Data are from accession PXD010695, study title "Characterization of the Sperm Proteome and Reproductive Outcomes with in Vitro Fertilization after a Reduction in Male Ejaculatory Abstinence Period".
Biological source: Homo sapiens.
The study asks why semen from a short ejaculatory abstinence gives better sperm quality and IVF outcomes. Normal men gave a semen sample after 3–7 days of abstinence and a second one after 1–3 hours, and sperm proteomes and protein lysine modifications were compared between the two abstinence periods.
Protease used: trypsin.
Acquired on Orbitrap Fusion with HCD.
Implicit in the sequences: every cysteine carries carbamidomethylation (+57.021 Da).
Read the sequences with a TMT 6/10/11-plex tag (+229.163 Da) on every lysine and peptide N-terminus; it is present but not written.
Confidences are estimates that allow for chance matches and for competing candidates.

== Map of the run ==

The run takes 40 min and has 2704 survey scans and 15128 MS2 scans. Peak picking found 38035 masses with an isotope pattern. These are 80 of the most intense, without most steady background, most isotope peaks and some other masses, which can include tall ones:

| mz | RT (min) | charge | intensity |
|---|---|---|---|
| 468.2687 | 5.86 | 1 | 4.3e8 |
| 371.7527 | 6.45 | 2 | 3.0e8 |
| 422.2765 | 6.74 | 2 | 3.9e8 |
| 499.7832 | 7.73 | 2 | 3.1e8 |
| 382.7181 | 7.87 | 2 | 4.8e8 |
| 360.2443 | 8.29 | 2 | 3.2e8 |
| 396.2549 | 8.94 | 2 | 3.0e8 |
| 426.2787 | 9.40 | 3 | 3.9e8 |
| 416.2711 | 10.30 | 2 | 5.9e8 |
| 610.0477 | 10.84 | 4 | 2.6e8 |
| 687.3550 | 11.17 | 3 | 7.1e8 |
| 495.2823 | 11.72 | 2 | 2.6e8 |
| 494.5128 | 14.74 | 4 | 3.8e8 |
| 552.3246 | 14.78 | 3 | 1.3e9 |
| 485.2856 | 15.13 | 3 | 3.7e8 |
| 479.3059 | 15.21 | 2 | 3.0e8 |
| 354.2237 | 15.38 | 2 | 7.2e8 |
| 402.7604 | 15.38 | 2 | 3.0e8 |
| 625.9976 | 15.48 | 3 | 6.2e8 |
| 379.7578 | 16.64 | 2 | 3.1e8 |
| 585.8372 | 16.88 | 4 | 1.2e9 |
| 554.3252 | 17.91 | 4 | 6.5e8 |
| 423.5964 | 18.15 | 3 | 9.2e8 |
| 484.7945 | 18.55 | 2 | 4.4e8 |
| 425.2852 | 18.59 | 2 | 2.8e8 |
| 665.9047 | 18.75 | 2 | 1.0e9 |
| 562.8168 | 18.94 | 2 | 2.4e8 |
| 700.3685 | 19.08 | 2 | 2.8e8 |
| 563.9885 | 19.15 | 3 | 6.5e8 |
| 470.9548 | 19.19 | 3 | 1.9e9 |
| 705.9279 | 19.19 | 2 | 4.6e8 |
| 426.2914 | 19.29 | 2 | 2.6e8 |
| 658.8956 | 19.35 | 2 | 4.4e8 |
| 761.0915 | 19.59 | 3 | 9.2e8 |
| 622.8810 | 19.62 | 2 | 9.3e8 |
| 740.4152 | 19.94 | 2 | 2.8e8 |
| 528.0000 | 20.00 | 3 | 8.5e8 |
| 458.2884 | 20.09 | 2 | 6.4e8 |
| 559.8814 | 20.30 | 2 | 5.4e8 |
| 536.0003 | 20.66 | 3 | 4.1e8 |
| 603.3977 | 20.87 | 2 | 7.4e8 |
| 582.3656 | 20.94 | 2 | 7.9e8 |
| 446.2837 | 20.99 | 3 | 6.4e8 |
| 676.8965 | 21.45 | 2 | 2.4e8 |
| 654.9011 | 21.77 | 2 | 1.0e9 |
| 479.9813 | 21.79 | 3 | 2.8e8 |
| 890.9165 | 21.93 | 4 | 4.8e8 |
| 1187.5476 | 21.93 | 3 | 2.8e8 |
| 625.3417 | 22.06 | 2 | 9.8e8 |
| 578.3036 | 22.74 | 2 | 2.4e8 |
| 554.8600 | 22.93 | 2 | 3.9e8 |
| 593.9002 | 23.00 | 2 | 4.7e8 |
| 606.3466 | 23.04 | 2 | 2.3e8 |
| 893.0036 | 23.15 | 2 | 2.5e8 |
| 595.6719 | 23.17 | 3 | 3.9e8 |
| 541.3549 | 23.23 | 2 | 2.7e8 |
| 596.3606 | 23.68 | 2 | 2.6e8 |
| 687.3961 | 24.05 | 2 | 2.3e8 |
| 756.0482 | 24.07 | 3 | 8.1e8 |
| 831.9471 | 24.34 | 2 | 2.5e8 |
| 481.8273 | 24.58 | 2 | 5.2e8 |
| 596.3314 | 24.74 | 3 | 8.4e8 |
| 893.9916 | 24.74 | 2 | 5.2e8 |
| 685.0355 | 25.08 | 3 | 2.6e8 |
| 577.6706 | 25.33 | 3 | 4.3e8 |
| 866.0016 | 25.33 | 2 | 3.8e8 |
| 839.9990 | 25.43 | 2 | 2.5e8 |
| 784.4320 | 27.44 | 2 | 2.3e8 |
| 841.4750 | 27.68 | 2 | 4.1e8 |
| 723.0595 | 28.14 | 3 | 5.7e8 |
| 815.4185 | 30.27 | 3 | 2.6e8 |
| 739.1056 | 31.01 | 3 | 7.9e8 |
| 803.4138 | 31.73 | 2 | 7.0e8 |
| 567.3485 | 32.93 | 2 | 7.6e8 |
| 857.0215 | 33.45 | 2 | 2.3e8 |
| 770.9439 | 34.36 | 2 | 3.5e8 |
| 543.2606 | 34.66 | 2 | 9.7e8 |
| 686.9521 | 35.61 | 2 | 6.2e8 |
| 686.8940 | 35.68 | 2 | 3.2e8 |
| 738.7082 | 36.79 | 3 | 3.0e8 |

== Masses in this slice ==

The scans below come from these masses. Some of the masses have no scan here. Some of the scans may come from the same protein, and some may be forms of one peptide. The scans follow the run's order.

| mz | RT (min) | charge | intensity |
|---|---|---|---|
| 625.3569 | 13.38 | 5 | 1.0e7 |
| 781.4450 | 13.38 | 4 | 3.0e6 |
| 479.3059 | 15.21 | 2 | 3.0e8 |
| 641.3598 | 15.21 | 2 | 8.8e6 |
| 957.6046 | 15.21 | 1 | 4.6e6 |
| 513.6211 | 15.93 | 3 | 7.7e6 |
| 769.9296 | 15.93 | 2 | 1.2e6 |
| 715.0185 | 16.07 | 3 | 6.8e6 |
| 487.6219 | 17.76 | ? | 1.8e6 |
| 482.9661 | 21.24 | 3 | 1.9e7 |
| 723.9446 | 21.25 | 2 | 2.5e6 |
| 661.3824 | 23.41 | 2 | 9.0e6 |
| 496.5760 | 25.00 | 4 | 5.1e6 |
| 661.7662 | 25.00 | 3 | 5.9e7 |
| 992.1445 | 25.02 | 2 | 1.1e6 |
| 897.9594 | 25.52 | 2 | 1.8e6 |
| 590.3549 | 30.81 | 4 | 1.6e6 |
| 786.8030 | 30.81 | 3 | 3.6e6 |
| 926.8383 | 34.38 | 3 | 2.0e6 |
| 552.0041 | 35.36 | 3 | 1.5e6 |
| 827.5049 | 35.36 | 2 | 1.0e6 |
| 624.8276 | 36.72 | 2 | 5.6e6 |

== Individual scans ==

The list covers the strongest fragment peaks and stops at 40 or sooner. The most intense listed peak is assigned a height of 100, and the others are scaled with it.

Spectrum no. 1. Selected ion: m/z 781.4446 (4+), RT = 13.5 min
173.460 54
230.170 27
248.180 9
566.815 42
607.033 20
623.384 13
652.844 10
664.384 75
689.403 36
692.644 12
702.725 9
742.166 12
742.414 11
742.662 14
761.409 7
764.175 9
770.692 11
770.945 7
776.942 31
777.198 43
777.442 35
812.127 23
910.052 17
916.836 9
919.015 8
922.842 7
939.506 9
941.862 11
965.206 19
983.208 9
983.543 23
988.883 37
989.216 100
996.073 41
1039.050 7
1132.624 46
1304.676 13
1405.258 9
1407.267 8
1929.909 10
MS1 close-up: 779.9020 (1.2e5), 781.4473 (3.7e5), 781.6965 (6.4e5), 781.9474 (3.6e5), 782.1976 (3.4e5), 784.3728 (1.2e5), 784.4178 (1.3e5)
Candidate peptides:
  ATEKEN[+0.9840]GDKSEAQKPSEK, fairly high, 85%
  other, very low, 15%
Peaks accounted for: 664.384 y12+++, 1132.624 b6, 777.198 p-NH3++++, 566.815 b6++, 996.073 y12++, 689.403 y4, 777.442 p-NH3++++ isotope, 776.942 p-H2O++++, 230.170 intact tag, 812.127 b14+++, 607.033 y10+++, 910.052 y10++, 1304.676 b8, 623.384 y7++, 652.844 b8++, 939.506 b11++, 702.725 y13+++, 1039.050 b13++

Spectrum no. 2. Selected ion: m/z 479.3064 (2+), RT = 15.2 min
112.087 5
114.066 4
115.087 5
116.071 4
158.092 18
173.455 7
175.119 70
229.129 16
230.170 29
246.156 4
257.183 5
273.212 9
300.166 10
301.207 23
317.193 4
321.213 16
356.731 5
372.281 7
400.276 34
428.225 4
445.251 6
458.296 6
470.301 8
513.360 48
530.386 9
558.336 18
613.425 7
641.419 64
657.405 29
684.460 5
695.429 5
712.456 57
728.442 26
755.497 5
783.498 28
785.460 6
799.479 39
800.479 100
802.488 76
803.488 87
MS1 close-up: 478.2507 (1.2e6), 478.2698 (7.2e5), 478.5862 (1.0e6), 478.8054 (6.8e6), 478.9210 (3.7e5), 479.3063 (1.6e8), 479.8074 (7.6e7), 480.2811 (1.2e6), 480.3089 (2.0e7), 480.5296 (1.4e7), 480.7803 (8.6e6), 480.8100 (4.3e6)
Candidate peptides:
  AVLQAAR, high, 99%
Peaks accounted for: 175.119 y1, 641.419 b4, 712.456 b5, 513.360 b3, 400.276 b2, 657.405 y6, 230.170 intact tag, 783.498 b6, 301.207 b1, 558.336 y5, 158.092 y1-NH3, 229.129 y2-NH3, 300.166 y3-NH3, 273.212 a1, 470.301 p-H2O++, 372.281 a2, 613.425 a4, 445.251 y4, 112.087 imm R-NH3, 684.460 a5, 695.429 b5-NH3, 755.497 a6, 246.156 y2, 317.193 y3, 428.225 y4-NH3

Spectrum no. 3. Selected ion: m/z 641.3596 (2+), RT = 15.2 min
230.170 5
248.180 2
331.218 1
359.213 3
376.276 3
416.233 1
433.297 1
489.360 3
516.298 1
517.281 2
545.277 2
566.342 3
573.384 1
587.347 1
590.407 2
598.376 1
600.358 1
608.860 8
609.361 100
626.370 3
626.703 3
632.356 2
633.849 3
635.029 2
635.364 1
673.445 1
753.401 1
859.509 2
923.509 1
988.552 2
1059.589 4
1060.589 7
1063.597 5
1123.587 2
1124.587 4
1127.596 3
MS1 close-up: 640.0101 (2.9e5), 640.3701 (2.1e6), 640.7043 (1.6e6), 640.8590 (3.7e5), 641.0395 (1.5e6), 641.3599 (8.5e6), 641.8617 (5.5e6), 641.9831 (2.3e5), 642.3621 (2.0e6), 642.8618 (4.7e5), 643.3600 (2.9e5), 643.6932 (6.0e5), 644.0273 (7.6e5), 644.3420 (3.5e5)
Candidate peptides:
  EGEM[+15.9949]TLK, fairly high, 90%
Peaks accounted for: 609.361 p-CH4SO++, 230.170 intact tag, 376.276 y1, 359.213 b1, 489.360 y2, 859.509 y6-CH4SO, 545.277 b3, 517.281 a3, 632.356 p-H2O++, 590.407 y3, 923.509 y6, 673.445 y4-CH4SO, 331.218 a1, 573.384 y3-NH3, 416.233 b2

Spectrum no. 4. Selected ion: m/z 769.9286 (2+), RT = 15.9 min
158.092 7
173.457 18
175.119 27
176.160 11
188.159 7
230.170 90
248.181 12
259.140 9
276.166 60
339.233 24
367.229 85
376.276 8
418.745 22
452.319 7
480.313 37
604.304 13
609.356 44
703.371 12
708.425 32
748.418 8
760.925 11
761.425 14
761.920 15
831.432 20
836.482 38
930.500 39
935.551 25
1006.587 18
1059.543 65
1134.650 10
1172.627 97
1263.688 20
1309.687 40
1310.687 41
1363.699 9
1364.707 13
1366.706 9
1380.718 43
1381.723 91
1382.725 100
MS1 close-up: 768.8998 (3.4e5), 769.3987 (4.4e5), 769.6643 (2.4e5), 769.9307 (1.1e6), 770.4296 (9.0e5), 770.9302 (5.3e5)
Candidate peptides:
  HIEVQVAQETR, high, 99%
Peaks accounted for: 1172.627 y10, 230.170 intact tag, 367.229 b1, 1059.543 y9, 276.166 y2, 609.356 b3, 930.500 y8, 836.482 b5, 480.313 b2, 708.425 b4, 175.119 y1, 935.551 b6, 339.233 a1, 418.745 b5++, 1263.688 b9, 831.432 y7, 1006.587 b7, 761.920 p-H2O++ 2nd isotope, 761.425 p-H2O++ isotope, 604.304 y5, 703.371 y6, 760.925 p-H2O++, 1134.650 b8, 259.140 y2-NH3, 452.319 a2, 158.092 y1-NH3

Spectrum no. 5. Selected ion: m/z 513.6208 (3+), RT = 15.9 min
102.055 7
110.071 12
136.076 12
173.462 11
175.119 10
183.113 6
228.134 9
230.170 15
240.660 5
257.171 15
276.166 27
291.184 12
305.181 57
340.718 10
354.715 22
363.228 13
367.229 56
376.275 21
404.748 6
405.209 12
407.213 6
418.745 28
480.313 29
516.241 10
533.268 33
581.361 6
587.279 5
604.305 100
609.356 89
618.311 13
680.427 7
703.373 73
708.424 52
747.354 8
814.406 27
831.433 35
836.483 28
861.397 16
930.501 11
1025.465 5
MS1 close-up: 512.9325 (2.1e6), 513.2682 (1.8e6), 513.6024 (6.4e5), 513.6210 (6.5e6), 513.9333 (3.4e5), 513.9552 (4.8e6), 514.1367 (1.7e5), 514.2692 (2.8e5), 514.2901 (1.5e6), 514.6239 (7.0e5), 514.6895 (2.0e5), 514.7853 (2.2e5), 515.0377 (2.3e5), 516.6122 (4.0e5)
The same neutral mass as scan 4, in a different charge state and at about the same time. The peaks in common include scan 4's b5, b5++, y1, y2, y5, y6, y7 and y8.
Candidate peptides:
  HIEVQVAQETR, high, 99%
Peaks accounted for: 604.305 y5, 609.356 b3, 703.373 y6, 305.181 b3++, 367.229 b1, 708.424 b4, 831.433 y7, 533.268 y4, 480.313 b2, 418.745 b5++, 836.483 b5, 276.166 y2, 814.406 y7-NH3, 354.715 b4++, 230.170 intact tag, 110.071 imm H, 405.209 y3, 930.501 y8, 175.119 y1, 516.241 y4-NH3, 228.134 internal VQ, 102.055 imm E, 680.427 a4, 581.361 a3, 407.213 y7-H2O++, 240.660 b2++, 587.279 y5-NH3

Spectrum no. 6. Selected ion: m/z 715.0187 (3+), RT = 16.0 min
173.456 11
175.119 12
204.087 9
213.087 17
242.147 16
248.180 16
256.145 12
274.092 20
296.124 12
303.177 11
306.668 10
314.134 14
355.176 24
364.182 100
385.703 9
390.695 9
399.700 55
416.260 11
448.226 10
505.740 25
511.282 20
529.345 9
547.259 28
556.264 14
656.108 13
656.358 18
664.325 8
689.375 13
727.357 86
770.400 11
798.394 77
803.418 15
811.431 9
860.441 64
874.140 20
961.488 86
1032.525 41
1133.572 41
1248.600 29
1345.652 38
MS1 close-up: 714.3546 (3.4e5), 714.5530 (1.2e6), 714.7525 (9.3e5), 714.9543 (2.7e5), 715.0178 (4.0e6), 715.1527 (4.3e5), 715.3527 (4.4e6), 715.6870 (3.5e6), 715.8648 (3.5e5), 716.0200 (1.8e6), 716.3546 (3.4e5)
Candidate peptides:
  GSHTDAPDTATGNCLLQR, high, 99%
Peaks accounted for: 364.182 b5++, 961.488 y8, 727.357 b5, 798.394 b6, 860.441 y7, 399.700 b6++, 1032.525 y9, 1133.572 y10, 1345.652 y12, 1248.600 y11, 547.259 b9-H2O++, 505.740 b8++, 355.176 b5-H2O++, 511.282 b3, 213.087 internal PD, 803.418 y6, 556.264 b9++, 314.134 internal PDT, 689.375 y5, 296.124 internal PDT-H2O, 256.145 b3++, 175.119 y1, 770.400 a6, 303.177 y2, 416.260 y3, 448.226 b7++, 306.668 b4++, 390.695 b6-H2O++, 529.345 y4, 664.325 y12-H2O++

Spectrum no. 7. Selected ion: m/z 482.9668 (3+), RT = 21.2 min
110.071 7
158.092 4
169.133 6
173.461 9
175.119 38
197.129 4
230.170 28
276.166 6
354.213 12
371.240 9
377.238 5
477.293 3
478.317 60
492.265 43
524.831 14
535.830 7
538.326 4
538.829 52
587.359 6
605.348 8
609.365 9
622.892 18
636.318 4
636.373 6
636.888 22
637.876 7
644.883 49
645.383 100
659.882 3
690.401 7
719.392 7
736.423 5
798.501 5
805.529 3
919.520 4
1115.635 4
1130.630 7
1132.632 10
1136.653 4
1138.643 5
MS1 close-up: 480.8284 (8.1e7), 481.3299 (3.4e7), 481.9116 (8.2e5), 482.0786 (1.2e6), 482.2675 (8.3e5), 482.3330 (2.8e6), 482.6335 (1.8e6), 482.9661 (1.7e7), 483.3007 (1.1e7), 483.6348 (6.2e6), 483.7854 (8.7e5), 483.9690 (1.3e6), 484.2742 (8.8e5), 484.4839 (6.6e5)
Candidate peptides:
  FDLNKPVR, high, 99%
Peaks accounted for: 478.317 y6++, 538.829 b5++, 492.265 b2, 175.119 y1, 230.170 intact tag, 636.888 b7++, 354.213 y3-NH3, 371.240 y3, 605.348 b3, 535.830 y7++, 719.392 b4, 587.359 b6++, 169.133 internal PV-CO, 377.238 b1, 158.092 y1-NH3, 197.129 internal PV, 477.293 p-NH3+++

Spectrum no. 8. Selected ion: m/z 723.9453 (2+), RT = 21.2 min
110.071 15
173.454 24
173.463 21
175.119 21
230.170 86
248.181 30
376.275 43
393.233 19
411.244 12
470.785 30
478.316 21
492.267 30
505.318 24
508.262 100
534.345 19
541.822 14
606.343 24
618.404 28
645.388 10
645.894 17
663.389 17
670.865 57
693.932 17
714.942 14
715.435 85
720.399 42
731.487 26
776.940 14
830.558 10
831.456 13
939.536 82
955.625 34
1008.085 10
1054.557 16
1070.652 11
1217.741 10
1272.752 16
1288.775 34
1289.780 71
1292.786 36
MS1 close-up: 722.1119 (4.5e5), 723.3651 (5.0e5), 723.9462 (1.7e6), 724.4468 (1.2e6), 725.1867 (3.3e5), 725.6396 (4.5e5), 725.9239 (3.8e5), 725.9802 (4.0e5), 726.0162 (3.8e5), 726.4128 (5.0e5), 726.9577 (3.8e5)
Same neutral mass as scan 7, at another charge and at about the same time. Shared peaks include that scan's b2, y1 and y6++.
Candidate peptides:
  FDLNKPVR, fairly high, 90%
Peaks accounted for: 230.170 intact tag, 715.435 p-NH3++, 955.625 y6, 492.267 b2, 175.119 y1, 478.316 y6++, 714.942 p-H2O++, 1070.652 y7

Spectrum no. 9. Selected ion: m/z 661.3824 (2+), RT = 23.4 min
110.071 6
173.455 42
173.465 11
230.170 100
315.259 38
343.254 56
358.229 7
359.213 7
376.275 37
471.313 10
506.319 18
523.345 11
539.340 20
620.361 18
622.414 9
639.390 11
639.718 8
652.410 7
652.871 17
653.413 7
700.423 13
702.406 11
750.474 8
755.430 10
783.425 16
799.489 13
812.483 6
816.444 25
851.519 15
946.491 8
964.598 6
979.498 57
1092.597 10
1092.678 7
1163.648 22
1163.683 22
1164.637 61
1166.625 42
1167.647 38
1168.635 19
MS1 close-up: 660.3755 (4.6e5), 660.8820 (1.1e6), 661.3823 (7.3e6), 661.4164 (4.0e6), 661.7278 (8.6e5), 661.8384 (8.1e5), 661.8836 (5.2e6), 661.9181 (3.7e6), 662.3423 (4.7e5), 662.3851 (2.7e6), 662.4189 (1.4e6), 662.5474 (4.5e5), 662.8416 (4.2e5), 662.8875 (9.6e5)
Candidate peptides: not identified

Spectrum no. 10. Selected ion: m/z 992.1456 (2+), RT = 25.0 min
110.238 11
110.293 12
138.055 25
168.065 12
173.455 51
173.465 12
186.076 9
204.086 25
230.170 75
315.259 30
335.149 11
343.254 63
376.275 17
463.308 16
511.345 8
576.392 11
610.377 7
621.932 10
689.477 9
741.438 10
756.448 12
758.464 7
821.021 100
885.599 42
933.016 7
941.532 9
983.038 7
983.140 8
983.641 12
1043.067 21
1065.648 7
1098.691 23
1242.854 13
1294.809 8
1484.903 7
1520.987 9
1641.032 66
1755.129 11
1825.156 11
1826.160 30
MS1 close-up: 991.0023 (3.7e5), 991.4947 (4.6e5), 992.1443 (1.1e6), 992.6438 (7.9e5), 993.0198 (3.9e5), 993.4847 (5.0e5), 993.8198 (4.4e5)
Candidate peptides:
  LPATEKPVLLSK, high, 99%
Peaks accounted for: 821.021 y11++, 230.170 intact tag, 1641.032 y11, 343.254 b1, 885.599 y6, 315.259 a1, 1098.691 b6, 376.275 y1, 463.308 y2, 1242.854 y7, 983.641 p-NH3++, 756.448 internal PATEK, 576.392 y3, 621.932 y7++, 741.438 b5, 1520.987 b10, 689.477 y4, 983.140 p-H2O++, 1294.809 b8, 511.345 b3

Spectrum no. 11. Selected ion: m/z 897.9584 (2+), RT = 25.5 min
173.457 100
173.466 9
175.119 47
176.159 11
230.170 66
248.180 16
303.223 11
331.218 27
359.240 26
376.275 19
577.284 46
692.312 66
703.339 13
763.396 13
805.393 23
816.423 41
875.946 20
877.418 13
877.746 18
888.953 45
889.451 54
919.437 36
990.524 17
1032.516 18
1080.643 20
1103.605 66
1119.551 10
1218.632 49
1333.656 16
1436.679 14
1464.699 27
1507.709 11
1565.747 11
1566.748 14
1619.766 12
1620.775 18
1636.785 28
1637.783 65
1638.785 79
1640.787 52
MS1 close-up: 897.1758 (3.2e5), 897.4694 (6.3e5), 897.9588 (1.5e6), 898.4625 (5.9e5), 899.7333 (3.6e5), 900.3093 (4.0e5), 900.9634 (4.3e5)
Candidate peptides:
  TMDDLNLSTSEALR, high, 99%
Peaks accounted for: 230.170 intact tag, 692.312 b4, 1103.605 y10, 889.451 p-NH3++, 1218.632 y11, 175.119 y1, 577.284 b3, 888.953 p-H2O++, 919.437 b6, 1464.699 y13, 331.218 b1, 359.240 y3, 805.393 b5, 1032.516 b7, 990.524 y9, 1333.656 y12, 1436.679 b11, 763.396 y7, 1507.709 b12, 303.223 a1, 1119.551 b8

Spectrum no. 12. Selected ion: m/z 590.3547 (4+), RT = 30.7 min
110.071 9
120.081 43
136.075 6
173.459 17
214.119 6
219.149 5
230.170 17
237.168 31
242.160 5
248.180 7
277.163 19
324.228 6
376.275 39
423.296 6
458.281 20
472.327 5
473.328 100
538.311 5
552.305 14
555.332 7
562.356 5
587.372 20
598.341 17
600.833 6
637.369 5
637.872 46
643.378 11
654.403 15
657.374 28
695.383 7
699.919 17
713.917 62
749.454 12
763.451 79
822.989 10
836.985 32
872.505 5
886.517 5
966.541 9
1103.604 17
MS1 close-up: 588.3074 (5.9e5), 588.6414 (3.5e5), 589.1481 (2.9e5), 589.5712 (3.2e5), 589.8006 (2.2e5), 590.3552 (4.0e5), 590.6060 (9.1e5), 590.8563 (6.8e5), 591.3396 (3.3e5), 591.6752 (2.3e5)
Candidate peptides:
  IDPVPNTHPLLVFVNPK, high, 99%
Peaks accounted for: 473.328 y2, 763.451 b12++, 713.917 b11++, 120.081 imm F, 376.275 y1, 836.985 b13++, 237.168 y2++, 657.374 b10++, 587.372 y3, 458.281 b2, 1103.604 b8, 230.170 intact tag, 654.403 b4, 552.305 b8++, 966.541 b7, 110.071 imm H, 555.332 b3, 324.228 internal PLL, 423.296 internal PLLV, 214.119 internal VN, 600.833 b9++, 886.517 b14++

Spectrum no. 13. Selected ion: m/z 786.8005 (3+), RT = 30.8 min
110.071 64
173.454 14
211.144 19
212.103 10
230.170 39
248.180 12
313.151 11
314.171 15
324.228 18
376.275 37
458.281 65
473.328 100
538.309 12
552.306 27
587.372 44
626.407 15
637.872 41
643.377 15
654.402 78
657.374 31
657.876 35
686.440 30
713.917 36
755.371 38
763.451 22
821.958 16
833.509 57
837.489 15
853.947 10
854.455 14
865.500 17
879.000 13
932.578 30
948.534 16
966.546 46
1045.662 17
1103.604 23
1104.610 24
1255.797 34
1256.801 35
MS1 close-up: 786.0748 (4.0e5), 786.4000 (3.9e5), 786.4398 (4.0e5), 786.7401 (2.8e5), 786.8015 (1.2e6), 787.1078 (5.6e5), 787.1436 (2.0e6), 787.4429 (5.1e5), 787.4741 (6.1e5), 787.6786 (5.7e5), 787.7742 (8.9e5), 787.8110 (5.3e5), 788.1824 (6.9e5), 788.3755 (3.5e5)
Same neutral mass as scan 12, in a different charge state and at about the same time. Recurring here: that scan's b8, b8++, b10++, b11++, b12++, y1, y2 and y3.
Candidate peptides:
  IDPVPNTHPLLVFVNPK, high, 99%
Peaks accounted for: 473.328 y2, 654.402 b4, 458.281 b2, 110.071 imm H, 833.509 y5, 966.546 b7, 587.372 y3, 230.170 intact tag, 376.275 y1, 713.917 b11++, 1256.801 y9 isotope, 657.876 b10++ isotope, 1255.797 y9, 657.374 b10++, 686.440 y4, 932.578 y6, 552.306 b8++, 1104.610 b8 isotope, 1103.604 b8, 763.451 b12++, 211.144 internal PL, 324.228 internal PLL, 865.500 b6, 1045.662 y7, 948.534 b7-H2O, 626.407 a4, 313.151 internal PNT, 212.103 internal PN

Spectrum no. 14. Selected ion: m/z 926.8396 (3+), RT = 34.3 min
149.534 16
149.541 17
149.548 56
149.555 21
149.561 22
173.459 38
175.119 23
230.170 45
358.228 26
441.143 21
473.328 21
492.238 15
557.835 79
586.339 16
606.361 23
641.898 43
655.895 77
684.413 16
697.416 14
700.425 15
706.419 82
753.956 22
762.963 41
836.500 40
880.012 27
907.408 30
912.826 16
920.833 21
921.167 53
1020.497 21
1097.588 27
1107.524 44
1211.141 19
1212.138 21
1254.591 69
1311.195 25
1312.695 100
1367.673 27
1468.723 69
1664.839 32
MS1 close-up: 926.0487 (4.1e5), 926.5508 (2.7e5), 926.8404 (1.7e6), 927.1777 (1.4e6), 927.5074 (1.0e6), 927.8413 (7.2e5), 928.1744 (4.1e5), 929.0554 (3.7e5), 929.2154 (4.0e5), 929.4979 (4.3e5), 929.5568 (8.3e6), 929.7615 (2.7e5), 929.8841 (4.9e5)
Candidate peptides:
  QVEGKNPVTIFSLATNEMWR, high, 99%
Peaks accounted for: 706.419 b9++, 557.835 b6++, 655.895 b8++, 1468.723 y12, 1254.591 y10, 921.167 p-NH3+++, 230.170 intact tag, 1107.524 y9, 762.963 b10++, 836.500 b11++, 1664.839 y14, 907.408 y7, 1367.673 y11, 880.012 b12++, 358.228 b1, 606.361 b7++, 175.119 y1, 753.956 b10-H2O++, 920.833 p-H2O+++, 1020.497 y8, 1211.141 y19++, 586.339 b3, 492.238 y3, 697.416 b9-H2O++

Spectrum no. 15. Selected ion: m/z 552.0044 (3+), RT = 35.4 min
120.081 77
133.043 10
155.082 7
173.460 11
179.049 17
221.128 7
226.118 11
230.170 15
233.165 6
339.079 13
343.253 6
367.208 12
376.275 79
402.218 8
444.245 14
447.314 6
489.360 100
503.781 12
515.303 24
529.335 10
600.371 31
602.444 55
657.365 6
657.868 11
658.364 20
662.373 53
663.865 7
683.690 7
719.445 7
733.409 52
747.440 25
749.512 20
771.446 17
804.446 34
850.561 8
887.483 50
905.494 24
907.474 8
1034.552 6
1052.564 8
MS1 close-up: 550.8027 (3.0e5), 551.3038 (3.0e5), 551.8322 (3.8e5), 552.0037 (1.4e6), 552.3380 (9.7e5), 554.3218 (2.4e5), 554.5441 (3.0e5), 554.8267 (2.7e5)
Candidate peptides:
  GDLFAATFLIK, high, 99%
Peaks accounted for: 489.360 y2, 376.275 y1, 120.081 imm F, 602.444 y3, 662.373 b4, 733.409 b5, 887.483 b7-H2O, 804.446 b6, 515.303 b3, 905.494 b7, 749.512 y4, 230.170 intact tag, 850.561 y5, 402.218 b2, 1052.564 b8, 1034.552 b8-H2O

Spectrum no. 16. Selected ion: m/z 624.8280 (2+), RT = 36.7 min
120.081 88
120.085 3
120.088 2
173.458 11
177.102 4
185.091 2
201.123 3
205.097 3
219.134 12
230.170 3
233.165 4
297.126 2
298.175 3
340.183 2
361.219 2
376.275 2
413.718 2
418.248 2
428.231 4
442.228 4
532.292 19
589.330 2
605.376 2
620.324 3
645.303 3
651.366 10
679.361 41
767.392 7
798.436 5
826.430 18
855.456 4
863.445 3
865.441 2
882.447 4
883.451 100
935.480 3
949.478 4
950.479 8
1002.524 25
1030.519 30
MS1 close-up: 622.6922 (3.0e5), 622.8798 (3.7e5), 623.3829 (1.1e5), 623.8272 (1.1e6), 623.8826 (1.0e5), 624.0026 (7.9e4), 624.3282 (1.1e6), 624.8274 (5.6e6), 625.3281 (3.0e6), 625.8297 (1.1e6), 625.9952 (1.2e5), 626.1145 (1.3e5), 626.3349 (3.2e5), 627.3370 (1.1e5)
Candidate peptides:
  STNFFGFLS, high, 99%
Peaks accounted for: 883.451 b6, 120.081 imm F, 679.361 b4, 1030.519 b7, 1002.524 a7, 532.292 b3, 826.430 b5, 219.134 y2, 651.366 a4, 798.436 a5, 177.102 internal FG-CO, 855.456 a6, 205.097 internal FG, 201.123 y2-H2O, 230.170 intact tag, 418.248 b2, 865.441 b6-H2O

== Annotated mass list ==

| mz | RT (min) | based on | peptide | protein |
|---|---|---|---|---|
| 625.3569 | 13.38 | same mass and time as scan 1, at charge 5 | ATEKEN[+0.9840]GDKSEAQKPSEK | HYOU1 |
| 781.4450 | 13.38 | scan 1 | ATEKEN[+0.9840]GDKSEAQKPSEK | HYOU1 |
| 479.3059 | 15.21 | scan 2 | AVLQAAR | HYOU1 (or a close relative) |
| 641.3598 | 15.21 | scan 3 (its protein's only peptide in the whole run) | EGEM[+15.9949]TLK | PSMA4 (rests on one peptide) |
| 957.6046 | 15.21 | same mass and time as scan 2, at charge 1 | AVLQAAR | HYOU1 (or a close relative) |
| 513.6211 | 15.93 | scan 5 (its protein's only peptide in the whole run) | HIEVQVAQETR | SPAG9 (rests on one peptide) |
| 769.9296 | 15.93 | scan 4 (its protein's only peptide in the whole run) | HIEVQVAQETR | SPAG9 (rests on one peptide) |
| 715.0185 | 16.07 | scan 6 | GSHTDAPDTATGNCLLQR | ANKFY1 |
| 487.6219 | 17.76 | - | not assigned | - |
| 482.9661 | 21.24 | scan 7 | FDLNKPVR | ANKFY1 |
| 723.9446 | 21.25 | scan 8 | FDLNKPVR | ANKFY1 |
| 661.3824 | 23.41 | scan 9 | not assigned | - |
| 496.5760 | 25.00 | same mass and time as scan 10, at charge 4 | LPATEKPVLLSK | HYOU1 |
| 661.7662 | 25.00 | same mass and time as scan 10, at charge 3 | LPATEKPVLLSK | HYOU1 |
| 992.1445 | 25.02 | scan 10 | LPATEKPVLLSK | HYOU1 |
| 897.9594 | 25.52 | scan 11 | TMDDLNLSTSEALR | DGKA |
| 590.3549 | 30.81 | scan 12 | IDPVPNTHPLLVFVNPK | DGKA |
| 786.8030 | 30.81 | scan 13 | IDPVPNTHPLLVFVNPK | DGKA |
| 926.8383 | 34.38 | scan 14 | QVEGKNPVTIFSLATNEMWR | SSBP1 |
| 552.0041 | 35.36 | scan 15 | GDLFAATFLIK | ANKFY1 |
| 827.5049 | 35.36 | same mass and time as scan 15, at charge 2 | GDLFAATFLIK | ANKFY1 |
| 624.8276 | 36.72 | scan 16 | STNFFGFLS | DGKA |

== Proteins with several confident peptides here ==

- Scans 1, 2 and 10: 3 peptides of Hypoxia up-regulated protein 1 (HYOU1, Q9Y4L1). These scans cover residues 187-193, 652-669 and 878-889 of its 999 residues. 1 of the peptides could also come from a close relative.
- Scans 6, 7, 8 and 15: 3 peptides of Rabankyrin-5 (ANKFY1, Q9P2R3). These scans cover residues 300-310, 447-464 and 1147-1154 of its 1169 residues.
- Scans 11, 12, 13 and 16: 3 peptides of Diacylglycerol kinase alpha (DGKA, P23743). These scans cover residues 354-384 and 727-735 of its 735 residues.